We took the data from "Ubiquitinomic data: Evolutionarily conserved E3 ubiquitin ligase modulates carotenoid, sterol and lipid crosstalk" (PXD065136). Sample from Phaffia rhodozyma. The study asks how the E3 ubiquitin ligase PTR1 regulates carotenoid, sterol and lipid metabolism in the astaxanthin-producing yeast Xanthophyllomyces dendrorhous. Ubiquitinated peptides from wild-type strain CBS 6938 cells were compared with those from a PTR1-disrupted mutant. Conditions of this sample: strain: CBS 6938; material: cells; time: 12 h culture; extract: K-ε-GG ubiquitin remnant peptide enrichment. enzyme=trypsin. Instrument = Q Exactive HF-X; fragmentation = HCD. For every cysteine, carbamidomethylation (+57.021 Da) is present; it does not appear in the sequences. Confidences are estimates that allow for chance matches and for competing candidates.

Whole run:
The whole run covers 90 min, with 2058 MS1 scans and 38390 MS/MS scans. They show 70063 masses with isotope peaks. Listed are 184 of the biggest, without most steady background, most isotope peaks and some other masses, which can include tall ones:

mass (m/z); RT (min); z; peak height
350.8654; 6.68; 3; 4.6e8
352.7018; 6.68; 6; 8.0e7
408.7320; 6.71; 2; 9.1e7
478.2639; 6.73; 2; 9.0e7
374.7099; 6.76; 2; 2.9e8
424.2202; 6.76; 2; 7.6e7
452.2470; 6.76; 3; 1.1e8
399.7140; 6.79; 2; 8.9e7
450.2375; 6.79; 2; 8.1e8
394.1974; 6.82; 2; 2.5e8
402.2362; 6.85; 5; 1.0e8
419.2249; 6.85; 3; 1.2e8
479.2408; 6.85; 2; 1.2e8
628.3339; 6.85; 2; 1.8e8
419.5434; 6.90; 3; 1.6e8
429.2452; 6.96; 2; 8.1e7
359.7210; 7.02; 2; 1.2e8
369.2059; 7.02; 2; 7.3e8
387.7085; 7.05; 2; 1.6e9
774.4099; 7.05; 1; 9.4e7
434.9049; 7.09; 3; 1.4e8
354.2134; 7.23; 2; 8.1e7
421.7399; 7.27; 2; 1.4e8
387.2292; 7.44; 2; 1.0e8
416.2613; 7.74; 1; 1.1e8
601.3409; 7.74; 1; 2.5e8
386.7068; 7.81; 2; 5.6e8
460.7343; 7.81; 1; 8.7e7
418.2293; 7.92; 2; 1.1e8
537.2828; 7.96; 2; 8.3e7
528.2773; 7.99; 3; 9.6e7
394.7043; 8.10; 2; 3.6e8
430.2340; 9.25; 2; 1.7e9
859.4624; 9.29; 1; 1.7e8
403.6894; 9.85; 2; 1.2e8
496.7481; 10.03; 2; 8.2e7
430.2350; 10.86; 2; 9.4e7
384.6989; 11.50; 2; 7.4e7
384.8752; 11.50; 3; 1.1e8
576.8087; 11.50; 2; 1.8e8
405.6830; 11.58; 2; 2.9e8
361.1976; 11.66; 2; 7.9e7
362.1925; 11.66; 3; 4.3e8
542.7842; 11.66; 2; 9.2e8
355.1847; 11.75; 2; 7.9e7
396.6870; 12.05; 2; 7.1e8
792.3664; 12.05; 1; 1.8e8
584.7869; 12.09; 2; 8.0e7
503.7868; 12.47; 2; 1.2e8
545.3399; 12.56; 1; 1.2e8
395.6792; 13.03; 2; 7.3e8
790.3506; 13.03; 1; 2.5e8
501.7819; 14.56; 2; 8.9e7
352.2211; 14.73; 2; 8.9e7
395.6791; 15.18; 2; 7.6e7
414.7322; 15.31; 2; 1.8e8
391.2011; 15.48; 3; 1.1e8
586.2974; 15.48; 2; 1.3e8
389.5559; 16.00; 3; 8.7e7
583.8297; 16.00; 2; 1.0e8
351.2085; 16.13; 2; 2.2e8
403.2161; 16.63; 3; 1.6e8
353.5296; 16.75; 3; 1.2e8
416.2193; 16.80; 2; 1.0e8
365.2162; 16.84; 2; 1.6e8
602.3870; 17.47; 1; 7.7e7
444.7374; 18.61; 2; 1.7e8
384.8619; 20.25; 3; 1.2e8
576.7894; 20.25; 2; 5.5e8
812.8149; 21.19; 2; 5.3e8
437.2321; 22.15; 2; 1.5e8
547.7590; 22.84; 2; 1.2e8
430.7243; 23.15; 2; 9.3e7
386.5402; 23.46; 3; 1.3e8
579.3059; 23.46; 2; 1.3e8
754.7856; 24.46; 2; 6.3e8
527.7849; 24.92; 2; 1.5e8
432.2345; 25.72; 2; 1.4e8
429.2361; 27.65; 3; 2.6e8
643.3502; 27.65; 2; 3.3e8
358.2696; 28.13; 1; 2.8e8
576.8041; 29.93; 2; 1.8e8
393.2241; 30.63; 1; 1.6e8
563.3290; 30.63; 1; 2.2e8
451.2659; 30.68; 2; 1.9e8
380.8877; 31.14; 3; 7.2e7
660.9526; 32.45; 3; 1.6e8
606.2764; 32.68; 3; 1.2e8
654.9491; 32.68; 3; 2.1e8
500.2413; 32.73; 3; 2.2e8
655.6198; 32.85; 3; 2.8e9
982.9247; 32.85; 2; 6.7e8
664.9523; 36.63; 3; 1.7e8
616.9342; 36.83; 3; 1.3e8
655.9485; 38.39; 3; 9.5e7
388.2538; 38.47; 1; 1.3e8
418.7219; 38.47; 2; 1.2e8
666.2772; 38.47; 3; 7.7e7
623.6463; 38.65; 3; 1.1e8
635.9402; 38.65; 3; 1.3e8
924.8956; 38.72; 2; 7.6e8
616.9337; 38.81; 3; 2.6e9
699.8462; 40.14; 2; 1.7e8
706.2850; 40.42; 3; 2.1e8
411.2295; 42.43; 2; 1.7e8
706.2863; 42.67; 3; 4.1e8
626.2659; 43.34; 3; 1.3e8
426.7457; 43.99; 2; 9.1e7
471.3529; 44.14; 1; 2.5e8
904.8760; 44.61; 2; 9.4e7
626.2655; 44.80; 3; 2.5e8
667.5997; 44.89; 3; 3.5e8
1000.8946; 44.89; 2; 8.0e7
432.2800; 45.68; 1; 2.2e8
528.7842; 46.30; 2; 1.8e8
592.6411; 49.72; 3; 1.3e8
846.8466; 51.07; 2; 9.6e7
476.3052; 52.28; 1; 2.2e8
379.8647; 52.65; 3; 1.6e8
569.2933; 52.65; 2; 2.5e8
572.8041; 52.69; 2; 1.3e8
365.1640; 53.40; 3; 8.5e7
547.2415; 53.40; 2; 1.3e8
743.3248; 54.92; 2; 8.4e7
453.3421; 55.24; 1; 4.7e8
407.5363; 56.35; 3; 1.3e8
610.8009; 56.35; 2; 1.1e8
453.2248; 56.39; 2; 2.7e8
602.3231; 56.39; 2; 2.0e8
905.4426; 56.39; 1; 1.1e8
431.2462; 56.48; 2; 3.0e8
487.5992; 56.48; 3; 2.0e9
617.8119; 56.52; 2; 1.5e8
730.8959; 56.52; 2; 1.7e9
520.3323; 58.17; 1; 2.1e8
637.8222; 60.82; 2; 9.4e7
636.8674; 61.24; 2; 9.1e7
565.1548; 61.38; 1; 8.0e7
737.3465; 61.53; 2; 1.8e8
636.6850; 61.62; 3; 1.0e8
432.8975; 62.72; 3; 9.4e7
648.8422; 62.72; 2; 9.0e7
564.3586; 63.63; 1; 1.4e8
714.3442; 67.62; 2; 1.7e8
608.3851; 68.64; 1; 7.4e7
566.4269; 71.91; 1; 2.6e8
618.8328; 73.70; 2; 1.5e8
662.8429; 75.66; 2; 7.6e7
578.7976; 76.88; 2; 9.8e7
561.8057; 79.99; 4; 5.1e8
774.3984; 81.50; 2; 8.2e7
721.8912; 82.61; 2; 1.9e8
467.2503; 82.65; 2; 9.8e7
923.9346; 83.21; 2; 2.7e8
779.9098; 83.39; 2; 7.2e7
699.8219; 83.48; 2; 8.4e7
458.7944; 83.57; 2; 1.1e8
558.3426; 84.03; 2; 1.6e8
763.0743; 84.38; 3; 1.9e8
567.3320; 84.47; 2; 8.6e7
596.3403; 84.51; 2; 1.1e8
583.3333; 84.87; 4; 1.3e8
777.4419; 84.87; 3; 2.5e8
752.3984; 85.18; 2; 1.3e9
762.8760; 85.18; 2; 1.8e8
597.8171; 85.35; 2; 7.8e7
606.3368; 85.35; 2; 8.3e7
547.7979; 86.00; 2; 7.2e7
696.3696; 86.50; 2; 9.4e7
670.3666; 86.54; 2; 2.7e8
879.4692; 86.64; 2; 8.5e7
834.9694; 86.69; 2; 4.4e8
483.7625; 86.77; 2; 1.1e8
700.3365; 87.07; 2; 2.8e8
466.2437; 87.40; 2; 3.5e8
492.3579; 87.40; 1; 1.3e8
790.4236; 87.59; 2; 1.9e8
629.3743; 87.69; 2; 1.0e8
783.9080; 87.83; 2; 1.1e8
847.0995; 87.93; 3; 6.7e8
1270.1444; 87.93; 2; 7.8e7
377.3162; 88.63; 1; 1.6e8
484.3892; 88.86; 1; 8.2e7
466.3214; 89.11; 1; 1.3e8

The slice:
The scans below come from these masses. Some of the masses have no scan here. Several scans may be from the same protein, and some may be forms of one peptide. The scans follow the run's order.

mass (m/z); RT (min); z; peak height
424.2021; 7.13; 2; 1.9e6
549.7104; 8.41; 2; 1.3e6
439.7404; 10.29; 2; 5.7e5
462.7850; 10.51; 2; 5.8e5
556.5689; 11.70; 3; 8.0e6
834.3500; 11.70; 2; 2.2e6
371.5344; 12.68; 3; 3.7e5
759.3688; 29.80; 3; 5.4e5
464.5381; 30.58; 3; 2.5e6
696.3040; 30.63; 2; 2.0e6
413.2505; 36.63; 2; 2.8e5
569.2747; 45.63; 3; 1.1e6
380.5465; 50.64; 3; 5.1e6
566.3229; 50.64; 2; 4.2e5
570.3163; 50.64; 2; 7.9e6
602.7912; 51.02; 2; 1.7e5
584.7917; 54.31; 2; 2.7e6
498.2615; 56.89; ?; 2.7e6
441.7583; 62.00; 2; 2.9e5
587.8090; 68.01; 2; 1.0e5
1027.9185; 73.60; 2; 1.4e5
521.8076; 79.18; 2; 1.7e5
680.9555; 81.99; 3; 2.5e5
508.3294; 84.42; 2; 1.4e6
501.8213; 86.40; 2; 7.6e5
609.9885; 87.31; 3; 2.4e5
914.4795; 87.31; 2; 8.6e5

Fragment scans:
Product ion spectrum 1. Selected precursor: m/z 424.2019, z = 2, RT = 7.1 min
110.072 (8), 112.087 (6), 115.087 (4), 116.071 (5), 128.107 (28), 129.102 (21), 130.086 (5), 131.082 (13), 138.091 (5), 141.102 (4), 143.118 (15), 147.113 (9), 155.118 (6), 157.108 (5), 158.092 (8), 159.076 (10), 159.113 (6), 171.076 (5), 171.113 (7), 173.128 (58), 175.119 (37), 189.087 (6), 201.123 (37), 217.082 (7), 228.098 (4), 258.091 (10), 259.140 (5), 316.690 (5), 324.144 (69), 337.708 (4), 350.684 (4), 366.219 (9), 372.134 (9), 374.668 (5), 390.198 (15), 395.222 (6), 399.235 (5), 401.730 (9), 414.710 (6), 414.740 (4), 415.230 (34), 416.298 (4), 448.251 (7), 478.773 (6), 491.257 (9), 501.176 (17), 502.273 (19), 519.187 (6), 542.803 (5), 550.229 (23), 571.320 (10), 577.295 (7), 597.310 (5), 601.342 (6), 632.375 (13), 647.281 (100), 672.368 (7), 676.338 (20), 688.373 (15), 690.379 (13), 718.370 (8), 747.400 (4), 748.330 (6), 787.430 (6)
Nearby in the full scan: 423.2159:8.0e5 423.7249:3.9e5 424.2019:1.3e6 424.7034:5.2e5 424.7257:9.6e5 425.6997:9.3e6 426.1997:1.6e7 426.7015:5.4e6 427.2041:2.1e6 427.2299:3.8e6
Interpretation: VTPCNEK, very strong
Fragment annotation:
  129.102 y1-H2O+
  130.086 y1-NH3+
  147.113 y1+
  173.128 a2+
  201.123 b2+
  324.144 y5++
  372.134 internal PCN
  374.668 y6++
  390.198 y3+
  501.176 internal PCNE
  550.229 y4+
  647.281 y5+
  748.330 y6+

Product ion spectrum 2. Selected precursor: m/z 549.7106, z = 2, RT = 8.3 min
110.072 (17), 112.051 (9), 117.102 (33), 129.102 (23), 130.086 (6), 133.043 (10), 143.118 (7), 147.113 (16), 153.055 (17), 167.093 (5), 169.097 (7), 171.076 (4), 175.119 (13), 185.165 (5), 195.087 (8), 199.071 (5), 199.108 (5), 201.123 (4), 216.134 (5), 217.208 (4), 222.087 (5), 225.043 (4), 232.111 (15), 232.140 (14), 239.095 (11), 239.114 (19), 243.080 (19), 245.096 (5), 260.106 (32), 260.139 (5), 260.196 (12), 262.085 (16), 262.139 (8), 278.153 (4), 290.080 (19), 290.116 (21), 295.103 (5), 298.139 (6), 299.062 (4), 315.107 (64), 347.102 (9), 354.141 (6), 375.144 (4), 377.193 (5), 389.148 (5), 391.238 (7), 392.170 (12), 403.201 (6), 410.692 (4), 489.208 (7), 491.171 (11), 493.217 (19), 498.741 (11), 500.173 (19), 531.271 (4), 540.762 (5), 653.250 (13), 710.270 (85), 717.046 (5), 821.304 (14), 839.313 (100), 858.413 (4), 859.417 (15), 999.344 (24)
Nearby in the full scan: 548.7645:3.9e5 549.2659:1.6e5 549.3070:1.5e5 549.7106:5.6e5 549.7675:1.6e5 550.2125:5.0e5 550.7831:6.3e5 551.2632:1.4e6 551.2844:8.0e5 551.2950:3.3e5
Interpretation: VCEGCTCGR, very strong
Fragment annotation:
  133.043 immonium C(cam)
  175.119 y1+
  232.111 a2+
  232.140 y2+
  260.106 b2+
  262.085 internal CT
  290.080 internal CE
  347.102 internal CEG
  375.144 y3-NH3+
  389.148 b3+
  392.170 y3+
  491.171 y8-H2O++
  493.217 y4+
  500.173 y8++
  653.250 y5+
  710.270 y6+
  821.304 y7-H2O+
  839.313 y7+
  999.344 y8+

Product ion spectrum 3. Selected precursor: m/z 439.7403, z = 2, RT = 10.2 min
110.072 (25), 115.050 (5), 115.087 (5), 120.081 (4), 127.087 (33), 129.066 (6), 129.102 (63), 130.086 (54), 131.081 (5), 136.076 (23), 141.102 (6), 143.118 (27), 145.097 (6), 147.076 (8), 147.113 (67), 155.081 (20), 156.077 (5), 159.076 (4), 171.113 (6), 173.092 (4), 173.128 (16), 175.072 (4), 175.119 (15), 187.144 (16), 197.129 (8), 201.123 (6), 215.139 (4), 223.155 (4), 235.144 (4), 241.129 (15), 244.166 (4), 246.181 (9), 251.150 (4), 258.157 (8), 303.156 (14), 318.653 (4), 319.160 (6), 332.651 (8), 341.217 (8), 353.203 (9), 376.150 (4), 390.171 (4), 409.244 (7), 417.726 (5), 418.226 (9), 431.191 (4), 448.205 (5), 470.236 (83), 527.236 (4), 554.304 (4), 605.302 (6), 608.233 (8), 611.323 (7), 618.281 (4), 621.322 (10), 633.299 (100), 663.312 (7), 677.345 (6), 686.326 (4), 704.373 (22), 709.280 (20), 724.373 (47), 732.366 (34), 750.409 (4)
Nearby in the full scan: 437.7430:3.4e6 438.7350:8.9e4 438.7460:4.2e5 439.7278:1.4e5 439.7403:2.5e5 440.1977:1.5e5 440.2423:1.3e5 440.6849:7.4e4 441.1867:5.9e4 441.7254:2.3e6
Interpretation: TRPDYVK, strong
Fragment annotation:
  129.102 y1-H2O+
  130.086 y1-NH3+
  136.076 immonium Y
  147.113 y1+
  241.129 b2-NH3+
  246.181 y2+
  258.157 b2+
  376.150 internal PDY
  409.244 y3+
  470.236 b4+
  605.302 a5+
  621.322 y5+
  633.299 b5+
  704.373 a6+
  732.366 b6+

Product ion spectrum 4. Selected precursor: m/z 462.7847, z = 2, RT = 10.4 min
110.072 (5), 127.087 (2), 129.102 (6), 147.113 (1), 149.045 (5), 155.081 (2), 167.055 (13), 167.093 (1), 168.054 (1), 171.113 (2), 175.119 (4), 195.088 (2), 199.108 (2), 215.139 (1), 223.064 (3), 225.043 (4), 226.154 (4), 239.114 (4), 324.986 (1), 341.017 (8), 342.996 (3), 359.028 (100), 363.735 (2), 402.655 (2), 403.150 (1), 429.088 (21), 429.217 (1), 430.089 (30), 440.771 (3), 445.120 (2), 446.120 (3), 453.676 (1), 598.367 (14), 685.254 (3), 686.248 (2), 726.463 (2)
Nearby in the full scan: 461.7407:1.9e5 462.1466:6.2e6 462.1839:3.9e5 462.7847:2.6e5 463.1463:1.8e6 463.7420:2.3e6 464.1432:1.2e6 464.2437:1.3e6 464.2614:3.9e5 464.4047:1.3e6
Interpretation: TPKPVVQR, weak
Fragment annotation:
  171.113 a2+
  175.119 y1+
  199.108 b2+
  363.735 y6++
  598.367 y5+
  726.463 y6+

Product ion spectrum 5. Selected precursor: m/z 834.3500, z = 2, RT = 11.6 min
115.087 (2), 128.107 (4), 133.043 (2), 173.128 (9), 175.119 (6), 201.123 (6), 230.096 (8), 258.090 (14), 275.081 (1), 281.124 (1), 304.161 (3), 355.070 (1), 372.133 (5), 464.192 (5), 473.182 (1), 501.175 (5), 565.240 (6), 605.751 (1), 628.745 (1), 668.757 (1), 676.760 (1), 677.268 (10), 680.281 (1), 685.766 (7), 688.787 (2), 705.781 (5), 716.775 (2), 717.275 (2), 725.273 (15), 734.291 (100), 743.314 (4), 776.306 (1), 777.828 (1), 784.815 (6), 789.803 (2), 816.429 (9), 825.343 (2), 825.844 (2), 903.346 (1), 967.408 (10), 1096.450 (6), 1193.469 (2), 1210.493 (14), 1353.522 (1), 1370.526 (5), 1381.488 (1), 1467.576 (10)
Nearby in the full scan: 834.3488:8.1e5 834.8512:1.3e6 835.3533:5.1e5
Against scan 1, the neutral mass is about 820.30 Da heavier. Shared peaks include scan 1's b2+. Shifted by that mass, divided by the ion's charge: scan 1's y1+ to 967.408 (y6+ here), y3+ to 1210.493 (y8+ here), y4+ to 1370.526 (y9+ here), y5+ to 1467.576 (y10+ here), y5++ to 734.291 (y10++ here).
Interpretation: VTPCNEK[+114.0429]CTCER, very strong
Fragment annotation:
  133.043 immonium C(cam)
  173.128 a2+
  175.119 y1+
  201.123 b2+
  230.096 internal PC-CO
  258.090 internal PC
  275.081 internal CN
  304.161 y2+
  372.133 internal PCN
  464.192 y3+
  473.182 internal TPCN
  501.175 internal PCNE
  565.240 y4+
  605.751 y8++
  676.760 y9-H2O++
  685.766 y9++
  725.273 y5+
  734.291 y10++
  743.314 internal PCNEK[+114.0429]
  776.306 y11-NH3++
  784.815 y11++
  825.343 precursor-H2O++
  825.844 precursor-NH3++
  903.346 internal PCNEK[+114.0429]C
  967.408 y6+
  1096.450 y7+
  1193.469 y8-NH3+
  1210.493 y8+
  1370.526 y9+
  1467.576 y10+

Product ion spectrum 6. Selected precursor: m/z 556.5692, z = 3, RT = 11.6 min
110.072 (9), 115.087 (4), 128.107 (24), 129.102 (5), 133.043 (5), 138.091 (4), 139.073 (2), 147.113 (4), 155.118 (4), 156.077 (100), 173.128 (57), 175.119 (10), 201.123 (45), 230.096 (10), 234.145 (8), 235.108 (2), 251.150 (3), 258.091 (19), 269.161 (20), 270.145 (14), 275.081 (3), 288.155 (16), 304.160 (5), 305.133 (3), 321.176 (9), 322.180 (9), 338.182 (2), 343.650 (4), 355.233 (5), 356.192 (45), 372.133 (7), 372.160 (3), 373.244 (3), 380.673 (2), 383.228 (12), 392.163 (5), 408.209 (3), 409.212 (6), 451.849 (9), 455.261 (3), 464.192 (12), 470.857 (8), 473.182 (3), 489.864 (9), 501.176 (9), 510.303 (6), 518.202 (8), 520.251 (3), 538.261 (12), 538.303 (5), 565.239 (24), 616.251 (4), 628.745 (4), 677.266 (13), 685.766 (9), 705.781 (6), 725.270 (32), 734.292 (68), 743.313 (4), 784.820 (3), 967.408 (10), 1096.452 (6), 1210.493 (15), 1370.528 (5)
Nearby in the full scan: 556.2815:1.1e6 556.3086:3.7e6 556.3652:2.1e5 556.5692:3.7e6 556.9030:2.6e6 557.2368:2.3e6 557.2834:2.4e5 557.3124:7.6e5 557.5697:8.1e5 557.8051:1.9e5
The same neutral mass as scan 5, at another charge and at about the same time. Recurring here: that scan's y5+, y6+, y7+, y8+, y9+, y9++, y10++ and y11++.
Interpretation: VTPCNEK[+114.0429]CTCER, very strong
Fragment annotation:
  133.043 immonium C(cam)
  173.128 a2+
  175.119 y1+
  201.123 b2+
  230.096 internal PC-CO
  258.091 internal PC
  275.081 internal CN
  304.160 y2+
  372.133 internal PCN
  464.192 y3+
  473.182 internal TPCN
  489.864 y10+++
  501.176 internal PCNE
  565.239 y4+
  685.766 y9++
  725.270 y5+
  734.292 y10++
  743.313 internal PCNEK[+114.0429]
  784.820 y11++
  967.408 y6+
  1096.452 y7+
  1210.493 y8+
  1370.528 y9+

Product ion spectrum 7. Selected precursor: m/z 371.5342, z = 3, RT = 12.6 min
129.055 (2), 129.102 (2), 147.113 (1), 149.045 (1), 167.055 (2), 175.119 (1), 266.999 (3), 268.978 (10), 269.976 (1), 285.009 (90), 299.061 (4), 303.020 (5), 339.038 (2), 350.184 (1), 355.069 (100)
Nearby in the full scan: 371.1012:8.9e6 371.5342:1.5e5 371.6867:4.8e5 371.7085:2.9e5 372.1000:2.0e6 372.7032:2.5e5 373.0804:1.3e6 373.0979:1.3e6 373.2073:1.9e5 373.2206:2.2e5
Interpretation: THMETPIKR, weak
Fragment annotation:
  175.119 y1+

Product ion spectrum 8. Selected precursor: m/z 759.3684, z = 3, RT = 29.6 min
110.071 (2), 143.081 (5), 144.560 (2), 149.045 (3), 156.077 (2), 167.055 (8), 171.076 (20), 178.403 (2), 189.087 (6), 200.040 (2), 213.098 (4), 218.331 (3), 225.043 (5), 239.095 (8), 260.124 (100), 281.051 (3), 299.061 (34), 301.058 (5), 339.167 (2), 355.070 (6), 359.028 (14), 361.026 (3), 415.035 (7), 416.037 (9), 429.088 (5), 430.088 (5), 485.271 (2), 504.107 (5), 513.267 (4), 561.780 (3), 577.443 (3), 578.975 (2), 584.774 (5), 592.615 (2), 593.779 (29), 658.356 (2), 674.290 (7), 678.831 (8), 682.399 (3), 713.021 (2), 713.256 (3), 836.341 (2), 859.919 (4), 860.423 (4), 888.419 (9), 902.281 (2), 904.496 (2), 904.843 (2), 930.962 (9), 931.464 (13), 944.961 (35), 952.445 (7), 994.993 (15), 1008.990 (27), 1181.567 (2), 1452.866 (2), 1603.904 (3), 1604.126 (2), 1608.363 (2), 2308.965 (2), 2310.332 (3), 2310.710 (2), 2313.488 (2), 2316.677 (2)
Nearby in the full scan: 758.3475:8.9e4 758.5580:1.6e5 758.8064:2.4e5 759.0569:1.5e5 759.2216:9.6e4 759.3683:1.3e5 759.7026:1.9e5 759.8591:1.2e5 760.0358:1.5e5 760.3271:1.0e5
Interpretation: unassigned

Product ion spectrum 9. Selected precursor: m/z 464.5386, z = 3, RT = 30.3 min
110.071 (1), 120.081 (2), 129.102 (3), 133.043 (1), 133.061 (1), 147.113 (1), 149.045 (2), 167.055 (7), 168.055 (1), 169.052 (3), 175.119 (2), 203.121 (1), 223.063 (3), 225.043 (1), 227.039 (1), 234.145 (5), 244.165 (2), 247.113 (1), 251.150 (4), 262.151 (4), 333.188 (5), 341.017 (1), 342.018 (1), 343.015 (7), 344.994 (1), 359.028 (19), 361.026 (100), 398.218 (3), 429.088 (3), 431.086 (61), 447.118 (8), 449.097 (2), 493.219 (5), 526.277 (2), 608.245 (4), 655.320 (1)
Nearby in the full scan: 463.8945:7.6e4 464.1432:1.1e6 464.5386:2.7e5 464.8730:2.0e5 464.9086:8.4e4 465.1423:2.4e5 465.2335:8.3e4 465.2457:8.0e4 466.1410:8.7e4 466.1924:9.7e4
Interpretation: LHFQEEDCASR, strong
Fragment annotation:
  110.071 immonium H
  120.081 immonium F
  133.043 immonium C(cam)
  175.119 y1+
  247.113 y4++
  251.150 b2+
  262.151 y2+
  333.188 y3+
  398.218 b3+
  493.219 y4+
  526.277 b4+
  608.245 y5+
  655.320 b5+

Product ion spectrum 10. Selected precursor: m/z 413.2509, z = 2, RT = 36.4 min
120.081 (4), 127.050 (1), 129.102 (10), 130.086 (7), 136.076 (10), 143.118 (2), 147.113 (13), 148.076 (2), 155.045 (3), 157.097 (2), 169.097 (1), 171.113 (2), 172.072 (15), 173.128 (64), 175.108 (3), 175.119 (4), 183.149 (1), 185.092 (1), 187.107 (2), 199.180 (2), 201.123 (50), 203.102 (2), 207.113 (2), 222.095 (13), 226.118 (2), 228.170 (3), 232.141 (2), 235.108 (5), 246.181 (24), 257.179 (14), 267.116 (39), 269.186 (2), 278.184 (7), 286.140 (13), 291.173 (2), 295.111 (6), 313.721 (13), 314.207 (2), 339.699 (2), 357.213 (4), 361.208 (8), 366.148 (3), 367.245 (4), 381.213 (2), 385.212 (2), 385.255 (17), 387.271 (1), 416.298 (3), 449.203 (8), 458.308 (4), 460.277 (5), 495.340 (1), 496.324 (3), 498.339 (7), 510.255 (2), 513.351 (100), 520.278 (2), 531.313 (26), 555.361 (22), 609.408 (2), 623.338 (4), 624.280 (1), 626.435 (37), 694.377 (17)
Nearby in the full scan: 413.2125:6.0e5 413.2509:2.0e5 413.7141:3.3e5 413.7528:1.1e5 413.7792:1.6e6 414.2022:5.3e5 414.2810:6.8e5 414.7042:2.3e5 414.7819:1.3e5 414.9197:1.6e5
Interpretation: GNVPALVR, strong
Fragment annotation:
  155.045 b2-NH3+
  172.072 b2+
  175.119 y1+
  278.184 y5++
  387.271 y3+
  458.308 y4+
  555.361 y5+
Another precursor seems to contribute: MYAVDVK/2 at m/z 413.21, with y1+ 147.113, y2+ 246.181, b2+ 295.111, y3+ 361.208, b3+ 366.148, y4+ 460.277, y5+ 531.313, y6+ 694.377

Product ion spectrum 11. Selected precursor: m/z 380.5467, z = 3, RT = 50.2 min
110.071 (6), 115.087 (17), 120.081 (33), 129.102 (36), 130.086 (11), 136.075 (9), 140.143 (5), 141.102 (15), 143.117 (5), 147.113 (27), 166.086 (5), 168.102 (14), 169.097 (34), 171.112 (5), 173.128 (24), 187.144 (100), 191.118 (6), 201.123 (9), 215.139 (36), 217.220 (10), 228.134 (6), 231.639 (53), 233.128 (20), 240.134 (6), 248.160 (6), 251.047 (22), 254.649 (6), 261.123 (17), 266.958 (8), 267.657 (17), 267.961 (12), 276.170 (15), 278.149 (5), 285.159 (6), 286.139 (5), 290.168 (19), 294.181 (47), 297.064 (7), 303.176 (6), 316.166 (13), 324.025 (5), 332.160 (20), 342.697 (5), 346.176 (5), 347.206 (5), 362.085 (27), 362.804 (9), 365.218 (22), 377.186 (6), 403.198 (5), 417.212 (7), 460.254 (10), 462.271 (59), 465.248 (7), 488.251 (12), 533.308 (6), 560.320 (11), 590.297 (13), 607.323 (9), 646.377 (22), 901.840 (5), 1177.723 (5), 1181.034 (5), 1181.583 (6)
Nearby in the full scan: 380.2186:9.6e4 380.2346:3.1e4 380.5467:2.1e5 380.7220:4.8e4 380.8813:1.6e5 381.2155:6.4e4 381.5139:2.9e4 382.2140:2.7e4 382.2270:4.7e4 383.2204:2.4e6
Interpretation: FKPYAAPAFK, very strong
Fragment annotation:
  120.081 immonium F
  129.102 y1-H2O+
  130.086 y1-NH3+
  136.075 immonium Y
  147.113 y1+
  231.639 y4++
  240.134 internal AAP
  276.170 b2+
  294.181 y2+
  316.166 internal PAF
  332.160 internal PYA
  347.206 y3-H2O+
  365.218 y3+
  403.198 internal PYAA
  460.254 internal KPYA
  462.271 y4+
  533.308 y5+
  590.297 b5-NH3+
  607.323 b5+

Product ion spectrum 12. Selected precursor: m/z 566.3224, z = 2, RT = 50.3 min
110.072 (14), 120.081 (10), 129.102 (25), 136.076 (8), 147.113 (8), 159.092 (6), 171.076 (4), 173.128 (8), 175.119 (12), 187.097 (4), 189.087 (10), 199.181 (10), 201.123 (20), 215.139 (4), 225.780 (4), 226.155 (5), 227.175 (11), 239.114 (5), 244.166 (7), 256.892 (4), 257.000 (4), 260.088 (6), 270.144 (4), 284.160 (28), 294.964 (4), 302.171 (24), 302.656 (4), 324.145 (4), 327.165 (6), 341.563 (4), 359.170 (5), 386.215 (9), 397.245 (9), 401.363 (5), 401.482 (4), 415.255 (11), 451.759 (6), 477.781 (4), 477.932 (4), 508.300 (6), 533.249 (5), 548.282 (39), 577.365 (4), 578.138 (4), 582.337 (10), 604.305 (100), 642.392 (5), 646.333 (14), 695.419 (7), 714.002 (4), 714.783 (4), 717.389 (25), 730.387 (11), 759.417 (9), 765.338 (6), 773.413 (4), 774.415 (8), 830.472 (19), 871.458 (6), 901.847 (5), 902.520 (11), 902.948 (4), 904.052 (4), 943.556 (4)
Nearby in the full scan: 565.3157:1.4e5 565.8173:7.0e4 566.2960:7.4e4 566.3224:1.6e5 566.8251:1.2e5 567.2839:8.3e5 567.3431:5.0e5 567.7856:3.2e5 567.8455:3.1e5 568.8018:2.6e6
Interpretation: TSILLPASSSR, very strong
Fragment annotation:
  171.076 b2-H2O+
  175.119 y1+
  189.087 b2+
  284.160 b3-H2O+
  302.171 b3+
  302.656 y6++
  397.245 b4-H2O+
  415.255 b4+
  604.305 y6+
  717.389 y7+
  830.472 y8+
  943.556 y9+

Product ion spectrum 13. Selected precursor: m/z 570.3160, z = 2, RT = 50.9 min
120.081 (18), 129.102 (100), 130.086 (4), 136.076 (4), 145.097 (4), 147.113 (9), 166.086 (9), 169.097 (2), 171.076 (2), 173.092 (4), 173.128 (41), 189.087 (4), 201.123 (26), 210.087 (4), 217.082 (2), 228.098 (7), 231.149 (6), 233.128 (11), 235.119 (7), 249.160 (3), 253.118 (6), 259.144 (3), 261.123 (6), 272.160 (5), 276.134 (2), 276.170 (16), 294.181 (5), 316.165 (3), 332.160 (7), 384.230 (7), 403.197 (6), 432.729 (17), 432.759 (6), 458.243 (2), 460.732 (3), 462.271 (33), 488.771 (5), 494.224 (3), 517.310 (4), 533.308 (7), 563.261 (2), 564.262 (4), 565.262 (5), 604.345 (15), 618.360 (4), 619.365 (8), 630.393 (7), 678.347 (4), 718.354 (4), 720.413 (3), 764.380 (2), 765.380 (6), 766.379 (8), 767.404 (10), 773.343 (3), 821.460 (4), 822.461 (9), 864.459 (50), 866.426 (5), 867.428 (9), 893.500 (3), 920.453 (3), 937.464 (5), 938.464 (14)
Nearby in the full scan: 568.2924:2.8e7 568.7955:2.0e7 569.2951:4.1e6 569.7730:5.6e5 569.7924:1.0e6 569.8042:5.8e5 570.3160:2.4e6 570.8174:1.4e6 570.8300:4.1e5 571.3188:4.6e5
Same neutral mass as scan 11, in a different charge state. Recurring here: scan 11's b2+, y1+, y2+, y4+ and y5+.
Interpretation: FKPYAAPAFK, very strong
Fragment annotation:
  120.081 immonium F
  129.102 y1-H2O+
  130.086 y1-NH3+
  136.076 immonium Y
  147.113 y1+
  259.144 b2-NH3+
  276.170 b2+
  294.181 y2+
  316.165 internal PAF
  332.160 internal PYA
  403.197 internal PYAA
  432.729 y8++
  462.271 y4+
  533.308 y5+
  604.345 y6+
  767.404 y7+
  864.459 y8+

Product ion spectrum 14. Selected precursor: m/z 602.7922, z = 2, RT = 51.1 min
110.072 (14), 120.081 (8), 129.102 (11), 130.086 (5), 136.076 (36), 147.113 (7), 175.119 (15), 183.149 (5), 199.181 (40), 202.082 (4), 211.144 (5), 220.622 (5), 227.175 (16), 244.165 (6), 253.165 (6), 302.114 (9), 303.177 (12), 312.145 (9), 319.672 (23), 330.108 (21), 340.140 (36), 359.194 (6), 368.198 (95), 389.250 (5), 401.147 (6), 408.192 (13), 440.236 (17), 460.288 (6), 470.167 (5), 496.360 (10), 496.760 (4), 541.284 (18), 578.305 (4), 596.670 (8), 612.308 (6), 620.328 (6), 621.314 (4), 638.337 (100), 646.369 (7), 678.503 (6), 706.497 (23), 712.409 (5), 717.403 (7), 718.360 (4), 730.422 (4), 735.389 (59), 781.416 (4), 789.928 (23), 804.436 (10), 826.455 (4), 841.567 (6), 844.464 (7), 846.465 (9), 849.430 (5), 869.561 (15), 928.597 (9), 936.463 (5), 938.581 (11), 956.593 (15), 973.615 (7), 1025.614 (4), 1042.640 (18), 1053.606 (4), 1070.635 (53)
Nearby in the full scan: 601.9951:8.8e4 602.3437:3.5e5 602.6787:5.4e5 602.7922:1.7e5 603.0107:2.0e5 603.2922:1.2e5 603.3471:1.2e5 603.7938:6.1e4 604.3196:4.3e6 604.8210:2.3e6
Interpretation: unidentified
Several fragments fit a peptide of similar m/z: IIIRPLYSNPPTHGAR/3 at m/z 602.34, with y1+ 175.119, b2+ 227.175, y3+ 303.177, y4+ 440.236, b4+ 496.360, y5+ 541.284, y6+ 638.337, b6+ 706.497, y7+ 735.389, y8+ 849.430, b7+ 869.561, y9+ 936.463, b8+ 956.593, b9+ 1070.635

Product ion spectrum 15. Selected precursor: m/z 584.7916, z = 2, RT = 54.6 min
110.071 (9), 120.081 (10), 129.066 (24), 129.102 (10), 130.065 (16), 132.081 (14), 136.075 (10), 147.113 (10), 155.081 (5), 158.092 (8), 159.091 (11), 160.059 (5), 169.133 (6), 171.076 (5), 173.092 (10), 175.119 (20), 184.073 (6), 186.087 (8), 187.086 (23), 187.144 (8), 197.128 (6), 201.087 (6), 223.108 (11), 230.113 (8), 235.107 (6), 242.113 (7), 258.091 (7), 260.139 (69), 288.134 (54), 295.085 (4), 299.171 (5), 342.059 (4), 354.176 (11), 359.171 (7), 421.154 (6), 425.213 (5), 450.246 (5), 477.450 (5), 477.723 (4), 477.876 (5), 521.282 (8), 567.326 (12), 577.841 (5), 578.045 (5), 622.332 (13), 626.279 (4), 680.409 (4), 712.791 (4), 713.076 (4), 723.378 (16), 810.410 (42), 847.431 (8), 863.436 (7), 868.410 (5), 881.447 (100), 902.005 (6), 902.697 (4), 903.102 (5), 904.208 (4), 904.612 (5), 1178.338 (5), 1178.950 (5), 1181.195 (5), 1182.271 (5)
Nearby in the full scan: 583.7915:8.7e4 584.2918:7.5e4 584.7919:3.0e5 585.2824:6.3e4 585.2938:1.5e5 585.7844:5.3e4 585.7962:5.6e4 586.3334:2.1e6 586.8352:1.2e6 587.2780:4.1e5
Interpretation: TWASTTAFQR, very strong
Fragment annotation:
  120.081 immonium F
  155.081 internal TA-H2O
  158.092 y1-NH3+
  159.091 immonium W
  173.092 internal TA
  175.119 y1+
  260.139 a2+
  288.134 b2+
  359.171 b3+
  450.246 y3+
  521.282 y4+
  622.332 y5+
  723.378 y6+
  810.410 y7+
  863.436 y8-H2O+
  881.447 y8+

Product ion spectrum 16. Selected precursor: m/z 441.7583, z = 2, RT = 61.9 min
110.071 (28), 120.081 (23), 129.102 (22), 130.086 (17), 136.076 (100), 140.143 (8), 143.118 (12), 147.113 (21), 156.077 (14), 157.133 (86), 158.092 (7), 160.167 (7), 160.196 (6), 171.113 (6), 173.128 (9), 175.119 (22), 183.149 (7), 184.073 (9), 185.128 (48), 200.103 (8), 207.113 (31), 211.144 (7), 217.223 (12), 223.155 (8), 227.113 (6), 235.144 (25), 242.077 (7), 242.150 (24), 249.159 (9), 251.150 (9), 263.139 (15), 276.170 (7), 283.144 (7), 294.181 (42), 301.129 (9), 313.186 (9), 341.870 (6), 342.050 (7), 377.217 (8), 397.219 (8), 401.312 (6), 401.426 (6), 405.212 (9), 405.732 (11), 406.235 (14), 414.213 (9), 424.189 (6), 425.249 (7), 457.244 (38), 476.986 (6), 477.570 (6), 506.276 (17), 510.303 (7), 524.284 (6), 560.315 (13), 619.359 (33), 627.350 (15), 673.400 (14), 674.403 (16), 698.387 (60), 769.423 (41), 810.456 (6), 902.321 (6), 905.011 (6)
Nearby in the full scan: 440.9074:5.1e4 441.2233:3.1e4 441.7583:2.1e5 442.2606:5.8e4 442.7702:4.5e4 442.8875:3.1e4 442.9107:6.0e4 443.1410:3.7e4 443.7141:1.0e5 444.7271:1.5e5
Interpretation: LAAGIYFK, very strong
Fragment annotation:
  120.081 immonium F
  129.102 y1-H2O+
  130.086 y1-NH3+
  136.076 immonium Y
  143.118 internal GI-CO
  147.113 y1+
  157.133 a2+
  171.113 internal GI
  185.128 b2+
  200.103 internal AAG
  242.150 internal AGI
  276.170 y2-H2O+
  294.181 y2+
  313.186 b4+
  405.212 internal AGIY
  457.244 y3+
  627.350 y5+
  698.387 y6+
  769.423 y7+

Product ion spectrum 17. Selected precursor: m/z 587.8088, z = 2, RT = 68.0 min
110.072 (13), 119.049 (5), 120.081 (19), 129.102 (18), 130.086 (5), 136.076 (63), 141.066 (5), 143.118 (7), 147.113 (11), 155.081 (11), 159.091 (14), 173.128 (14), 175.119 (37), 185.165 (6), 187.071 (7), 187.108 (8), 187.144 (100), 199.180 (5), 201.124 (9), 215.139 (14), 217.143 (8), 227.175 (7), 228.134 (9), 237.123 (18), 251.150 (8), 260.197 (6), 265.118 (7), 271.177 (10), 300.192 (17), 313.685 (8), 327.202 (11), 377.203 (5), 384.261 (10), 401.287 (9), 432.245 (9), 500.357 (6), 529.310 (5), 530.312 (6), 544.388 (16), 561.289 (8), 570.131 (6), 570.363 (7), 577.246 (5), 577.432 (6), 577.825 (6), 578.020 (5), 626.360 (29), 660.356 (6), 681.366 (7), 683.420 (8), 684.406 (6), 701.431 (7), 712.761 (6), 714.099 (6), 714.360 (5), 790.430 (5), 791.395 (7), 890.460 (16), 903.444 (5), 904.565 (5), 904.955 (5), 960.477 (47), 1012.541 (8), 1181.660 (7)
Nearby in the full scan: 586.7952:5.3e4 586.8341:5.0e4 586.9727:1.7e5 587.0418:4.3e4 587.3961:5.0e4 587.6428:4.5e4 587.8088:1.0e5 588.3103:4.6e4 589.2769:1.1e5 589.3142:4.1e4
Interpretation: TIGGWVEGVEK, very strong
Fragment annotation:
  129.102 y1-H2O+
  130.086 y1-NH3+
  147.113 y1+
  159.091 immonium W
  187.144 a2+
  215.139 b2+
  228.134 internal IGG
  432.245 y4+
  561.289 y5+
  660.356 y6+
  960.477 y9+

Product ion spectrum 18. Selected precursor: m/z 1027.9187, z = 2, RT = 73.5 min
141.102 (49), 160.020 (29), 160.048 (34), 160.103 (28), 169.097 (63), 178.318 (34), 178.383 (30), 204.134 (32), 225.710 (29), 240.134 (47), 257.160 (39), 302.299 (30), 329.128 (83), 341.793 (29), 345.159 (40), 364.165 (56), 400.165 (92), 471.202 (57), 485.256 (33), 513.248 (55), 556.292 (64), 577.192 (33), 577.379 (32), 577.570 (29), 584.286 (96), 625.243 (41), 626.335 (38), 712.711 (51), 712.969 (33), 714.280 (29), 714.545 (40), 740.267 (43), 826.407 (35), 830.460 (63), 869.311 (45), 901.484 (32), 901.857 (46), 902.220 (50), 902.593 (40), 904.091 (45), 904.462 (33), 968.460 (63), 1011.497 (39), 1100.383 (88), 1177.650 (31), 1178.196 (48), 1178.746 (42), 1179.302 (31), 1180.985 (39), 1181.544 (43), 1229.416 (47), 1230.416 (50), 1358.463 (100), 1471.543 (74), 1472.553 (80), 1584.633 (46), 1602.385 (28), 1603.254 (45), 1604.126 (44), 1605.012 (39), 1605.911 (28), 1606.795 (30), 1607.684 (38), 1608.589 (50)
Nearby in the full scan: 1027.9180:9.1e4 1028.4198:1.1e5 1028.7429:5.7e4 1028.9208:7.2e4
Interpretation: APACALLEEACEDCTCGK, very strong
Fragment annotation:
  141.102 a2+
  169.097 b2+
  204.134 y2+
  240.134 b3+
  329.128 internal PAC
  345.159 internal CAL
  364.165 y3+
  400.165 b4+
  471.202 b5+
  513.248 internal PACAL
  556.292 a6+
  584.286 b6+
  625.243 y5+
  626.335 internal PACALL
  740.267 y6+
  826.407 b8+
  869.311 y7+
  1100.383 y9+
  1229.416 y10+
  1230.416 y10+ M+1
  1358.463 y11+
  1471.543 y12+
  1472.553 y12+ M+1
  1584.633 y13+

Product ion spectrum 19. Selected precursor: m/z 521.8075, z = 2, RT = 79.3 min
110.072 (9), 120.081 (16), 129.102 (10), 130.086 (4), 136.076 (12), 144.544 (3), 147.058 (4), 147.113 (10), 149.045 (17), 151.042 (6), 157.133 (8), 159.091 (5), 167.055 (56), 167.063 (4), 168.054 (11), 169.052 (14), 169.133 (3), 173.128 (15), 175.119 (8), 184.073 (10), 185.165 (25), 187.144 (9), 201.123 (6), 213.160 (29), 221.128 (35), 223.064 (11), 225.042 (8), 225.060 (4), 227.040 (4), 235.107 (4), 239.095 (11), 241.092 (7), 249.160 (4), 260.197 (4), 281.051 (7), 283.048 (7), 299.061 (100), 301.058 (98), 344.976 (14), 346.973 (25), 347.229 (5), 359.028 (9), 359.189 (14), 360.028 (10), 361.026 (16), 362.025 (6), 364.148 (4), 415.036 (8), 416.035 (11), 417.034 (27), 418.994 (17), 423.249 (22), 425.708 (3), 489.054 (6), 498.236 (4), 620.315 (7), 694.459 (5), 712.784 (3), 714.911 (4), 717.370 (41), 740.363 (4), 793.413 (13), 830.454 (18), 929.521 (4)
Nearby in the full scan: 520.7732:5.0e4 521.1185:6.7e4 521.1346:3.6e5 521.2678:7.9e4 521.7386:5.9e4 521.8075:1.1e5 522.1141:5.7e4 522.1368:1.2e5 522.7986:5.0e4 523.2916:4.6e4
Interpretation: IVLPNMSLR, very strong
Fragment annotation:
  175.119 y1+
  185.165 a2+
  213.160 b2+
  359.189 y6++
  620.315 y5+
  717.370 y6+
  830.454 y7+
  929.521 y8+

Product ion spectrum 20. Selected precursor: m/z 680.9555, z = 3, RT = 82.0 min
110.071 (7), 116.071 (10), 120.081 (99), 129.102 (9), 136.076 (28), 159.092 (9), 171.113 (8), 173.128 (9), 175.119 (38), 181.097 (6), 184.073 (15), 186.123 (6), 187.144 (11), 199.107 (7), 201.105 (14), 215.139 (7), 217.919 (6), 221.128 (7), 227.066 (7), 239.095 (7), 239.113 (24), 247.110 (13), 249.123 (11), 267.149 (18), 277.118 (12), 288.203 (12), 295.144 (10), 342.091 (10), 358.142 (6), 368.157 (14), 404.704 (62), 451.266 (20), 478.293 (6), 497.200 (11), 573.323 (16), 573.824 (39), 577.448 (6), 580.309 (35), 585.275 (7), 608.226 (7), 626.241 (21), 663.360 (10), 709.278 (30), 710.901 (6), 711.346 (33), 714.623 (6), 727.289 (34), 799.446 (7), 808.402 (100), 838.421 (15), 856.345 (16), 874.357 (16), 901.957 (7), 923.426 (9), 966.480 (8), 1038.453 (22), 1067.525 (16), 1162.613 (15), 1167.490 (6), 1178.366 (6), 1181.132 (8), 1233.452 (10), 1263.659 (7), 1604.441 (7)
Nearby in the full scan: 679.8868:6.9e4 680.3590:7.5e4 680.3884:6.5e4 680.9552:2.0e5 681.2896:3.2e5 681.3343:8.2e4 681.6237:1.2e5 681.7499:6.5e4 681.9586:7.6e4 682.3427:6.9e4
Interpretation: THEEETFEDDPMEYIR, very strong
Fragment annotation:
  110.071 immonium H
  120.081 immonium F
  136.076 immonium Y
  175.119 y1+
  221.128 internal TF-CO
  239.113 b2+
  249.123 internal TF
  277.118 internal FE
  288.203 y2+
  358.142 internal PME
  368.157 b3+
  404.704 y6++
  451.266 y3+
  497.200 b4+
  580.309 y4+
  608.226 b5-H2O+
  626.241 b5+
  709.278 b6-H2O+
  711.346 y5+
  727.289 b6+
  808.402 y6+
  856.345 b7-H2O+
  874.357 b7+
  923.426 y7+
  1038.453 y8+
  1167.490 y9+
  1233.452 b10+

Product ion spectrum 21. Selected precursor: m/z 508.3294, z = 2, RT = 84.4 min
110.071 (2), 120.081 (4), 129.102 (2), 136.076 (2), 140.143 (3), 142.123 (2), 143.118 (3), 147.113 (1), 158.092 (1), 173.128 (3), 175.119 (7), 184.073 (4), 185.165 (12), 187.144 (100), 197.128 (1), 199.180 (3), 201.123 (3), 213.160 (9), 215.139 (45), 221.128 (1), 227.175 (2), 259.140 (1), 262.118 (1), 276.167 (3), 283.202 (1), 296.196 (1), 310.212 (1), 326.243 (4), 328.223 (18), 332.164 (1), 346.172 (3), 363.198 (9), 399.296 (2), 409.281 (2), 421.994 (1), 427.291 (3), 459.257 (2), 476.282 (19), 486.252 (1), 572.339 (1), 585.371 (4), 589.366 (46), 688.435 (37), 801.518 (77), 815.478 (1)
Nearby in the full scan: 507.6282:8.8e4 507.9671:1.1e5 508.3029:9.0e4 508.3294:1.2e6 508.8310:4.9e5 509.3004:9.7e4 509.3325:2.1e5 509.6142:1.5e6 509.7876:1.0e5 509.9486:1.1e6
Interpretation: TILVLLSTR, very strong
Fragment annotation:
  158.092 y1-NH3+
  173.128 internal LS-CO
  175.119 y1+
  185.165 internal LV-CO
  187.144 a2+
  197.128 b2-H2O+
  199.180 internal IL-CO
  201.123 internal LS
  213.160 internal LV
  215.139 b2+
  227.175 internal IL
  259.140 y2-NH3+
  276.167 y2+
  310.212 b3-H2O+
  326.243 internal ILV
  328.223 b3+
  346.172 y3-NH3+
  363.198 y3+
  399.296 a4+
  409.281 b4-H2O+
  427.291 b4+
  459.257 y4-NH3+
  476.282 y4+
  572.339 y5-NH3+
  589.366 y5+
  688.435 y6+
  801.518 y7+

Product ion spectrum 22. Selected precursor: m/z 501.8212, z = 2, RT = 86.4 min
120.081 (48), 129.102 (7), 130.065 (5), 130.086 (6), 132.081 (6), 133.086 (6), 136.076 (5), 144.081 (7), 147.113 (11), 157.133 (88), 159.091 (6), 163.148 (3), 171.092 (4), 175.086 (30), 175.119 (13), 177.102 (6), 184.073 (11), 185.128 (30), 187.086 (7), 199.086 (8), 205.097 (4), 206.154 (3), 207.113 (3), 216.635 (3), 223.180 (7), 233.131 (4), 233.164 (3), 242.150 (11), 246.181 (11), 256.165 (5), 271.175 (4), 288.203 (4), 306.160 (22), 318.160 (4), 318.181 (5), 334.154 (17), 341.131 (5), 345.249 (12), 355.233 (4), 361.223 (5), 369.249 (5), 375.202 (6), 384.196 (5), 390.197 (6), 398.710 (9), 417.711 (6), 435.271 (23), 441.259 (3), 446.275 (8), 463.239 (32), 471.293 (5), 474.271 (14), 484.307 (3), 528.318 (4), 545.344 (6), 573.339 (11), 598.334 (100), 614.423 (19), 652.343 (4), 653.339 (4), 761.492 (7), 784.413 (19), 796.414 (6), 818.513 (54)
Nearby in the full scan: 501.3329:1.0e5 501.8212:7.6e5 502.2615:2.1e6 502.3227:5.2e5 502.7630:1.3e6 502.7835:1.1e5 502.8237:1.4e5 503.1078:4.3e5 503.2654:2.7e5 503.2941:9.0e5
Interpretation: ALGFLGVVVK, very strong
Fragment annotation:
  120.081 immonium F
  129.102 y1-H2O+
  130.086 y1-NH3+
  147.113 y1+
  157.133 a2+
  185.128 b2+
  242.150 b3+
  246.181 y2+
  256.165 internal GVV
  318.181 internal LGF
  345.249 y3+
  355.233 internal GVVV
  369.249 internal LGVV
  375.202 internal GFLG
  614.423 y6+
  761.492 y7+
  818.513 y8+

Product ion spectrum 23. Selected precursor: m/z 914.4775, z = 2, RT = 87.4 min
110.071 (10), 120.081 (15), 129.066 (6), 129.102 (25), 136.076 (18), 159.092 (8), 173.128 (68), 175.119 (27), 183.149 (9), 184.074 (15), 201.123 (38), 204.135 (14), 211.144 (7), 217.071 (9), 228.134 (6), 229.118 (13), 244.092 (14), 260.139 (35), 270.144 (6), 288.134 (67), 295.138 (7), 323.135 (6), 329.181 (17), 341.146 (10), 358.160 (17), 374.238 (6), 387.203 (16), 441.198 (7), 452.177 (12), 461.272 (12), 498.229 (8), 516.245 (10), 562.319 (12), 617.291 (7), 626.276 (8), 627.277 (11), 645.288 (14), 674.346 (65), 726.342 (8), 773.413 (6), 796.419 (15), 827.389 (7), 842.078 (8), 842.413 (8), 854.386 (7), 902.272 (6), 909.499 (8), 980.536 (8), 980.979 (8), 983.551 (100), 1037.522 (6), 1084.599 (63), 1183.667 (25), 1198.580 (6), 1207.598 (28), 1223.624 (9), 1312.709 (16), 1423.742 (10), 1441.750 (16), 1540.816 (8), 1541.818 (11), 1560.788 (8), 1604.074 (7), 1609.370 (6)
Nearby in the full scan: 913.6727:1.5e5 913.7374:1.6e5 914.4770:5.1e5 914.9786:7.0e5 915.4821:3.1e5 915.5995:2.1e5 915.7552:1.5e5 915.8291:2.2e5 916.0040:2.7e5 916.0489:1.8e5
Interpretation: TWVEEVTPLVPSLSDR, very strong
Fragment annotation:
  159.092 immonium W
  173.128 internal VT-CO
  175.119 y1+
  183.149 internal PL-CO
  201.123 internal VT
  211.144 internal PL
  229.118 internal VE
  260.139 a2+
  288.134 b2+
  358.160 internal VEE
  387.203 b3+
  498.229 b4-H2O+
  516.245 b4+
  617.291 a5+
  627.277 b5-H2O+
  645.288 b5+
  674.346 y6+
  726.342 b6-H2O+
  773.413 y7+
  827.389 b7-H2O+
  983.551 y9+
  1037.522 b9-H2O+
  1084.599 y10+
  1183.667 y11+
  1312.709 y12+
  1423.742 y13-H2O+
  1441.750 y13+
  1540.816 y14+
  1541.818 y14+ M+1

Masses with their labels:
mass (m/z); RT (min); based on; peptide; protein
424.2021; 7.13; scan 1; VTPCNEK; Uncharacterized protein (A0A0F7SS99)
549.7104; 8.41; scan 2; VCEGCTCGR; Uncharacterized protein (A0A0F7SS99)
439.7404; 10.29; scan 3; TRPDYVK; Condensin complex subunit 2 (A0A0F7SK16)
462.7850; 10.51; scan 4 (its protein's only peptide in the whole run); TPKPVVQR (uncertain); Transcription initiation factor TFIIIB, Bdp1 subunit (A0A0F7SEI4), if the peptide is right (rests on one peptide)
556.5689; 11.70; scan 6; VTPCNEK[+114.0429]CTCER; Uncharacterized protein (A0A0F7SS99)
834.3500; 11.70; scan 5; VTPCNEK[+114.0429]CTCER; Uncharacterized protein (A0A0F7SS99)
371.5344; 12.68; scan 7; THMETPIKR (uncertain); Uncharacterized conserved protein (A0A0F7SW15), if the peptide is right
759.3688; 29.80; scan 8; unassigned; -
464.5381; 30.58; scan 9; LHFQEEDCASR; Uncharacterized protein (A0A0F7SS99)
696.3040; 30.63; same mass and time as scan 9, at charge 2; LHFQEEDCASR; Uncharacterized protein (A0A0F7SS99)
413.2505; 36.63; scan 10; GNVPALVR; Nuclear export receptor CSE1/CAS (Importin beta superfamily) (A0A0F7SGM6)
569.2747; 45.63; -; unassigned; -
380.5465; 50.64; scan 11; FKPYAAPAFK; Uncharacterized protein (A0A0F7SS99)
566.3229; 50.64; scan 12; TSILLPASSSR; Condensin complex subunit 2 (A0A0F7SK16)
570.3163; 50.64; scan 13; FKPYAAPAFK; Uncharacterized protein (A0A0F7SS99)
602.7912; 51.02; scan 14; unassigned; -
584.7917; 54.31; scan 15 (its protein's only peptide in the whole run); TWASTTAFQR; Aldehyde dehydrogenase (A0A0F7SRE1) (rests on one peptide)
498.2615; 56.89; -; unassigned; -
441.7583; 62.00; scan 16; LAAGIYFK; Nuclear export receptor CSE1/CAS (Importin beta superfamily) (A0A0F7SGM6)
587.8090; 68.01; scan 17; TIGGWVEGVEK; Uncharacterized conserved protein (A0A0F7SW15)
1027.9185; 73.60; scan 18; APACALLEEACEDCTCGK; Uncharacterized protein (A0A0F7SS99)
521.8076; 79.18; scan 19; IVLPNMSLR; Nuclear export receptor CSE1/CAS (Importin beta superfamily) (A0A0F7SGM6)
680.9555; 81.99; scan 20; THEEETFEDDPMEYIR; Nuclear export receptor CSE1/CAS (Importin beta superfamily) (A0A0F7SGM6)
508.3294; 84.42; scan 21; TILVLLSTR; Nuclear export receptor CSE1/CAS (Importin beta superfamily) (A0A0F7SGM6)
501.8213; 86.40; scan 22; ALGFLGVVVK; Nuclear export receptor CSE1/CAS (Importin beta superfamily) (A0A0F7SGM6)
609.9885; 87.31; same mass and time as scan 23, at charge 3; TWVEEVTPLVPSLSDR; Nuclear export receptor CSE1/CAS (Importin beta superfamily) (A0A0F7SGM6)
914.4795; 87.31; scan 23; TWVEEVTPLVPSLSDR; Nuclear export receptor CSE1/CAS (Importin beta superfamily) (A0A0F7SGM6)

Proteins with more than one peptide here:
- Scans 1, 2, 5, 6, 9, 11, 13 and 18: 6 peptides of Uncharacterized protein (A0A0F7SS99, Phaffia rhodozyma). These scans cover residues 15-32, 43-75 and 86-94 of its 98 residues.
- Scans 3 and 12: 2 peptides of Condensin complex subunit 2 (A0A0F7SK16, Phaffia rhodozyma). These scans cover residues 597-607 and 780-786 of its 952 residues.
- Scans 10, 16, 19, 20, 21, 22 and 23: 7 peptides of Nuclear export receptor CSE1/CAS (Importin beta superfamily) (A0A0F7SGM6, Phaffia rhodozyma). These scans cover residues 57-64, 70-85, 333-342, 363-387, 718-725 and 786-794 of its 991 residues.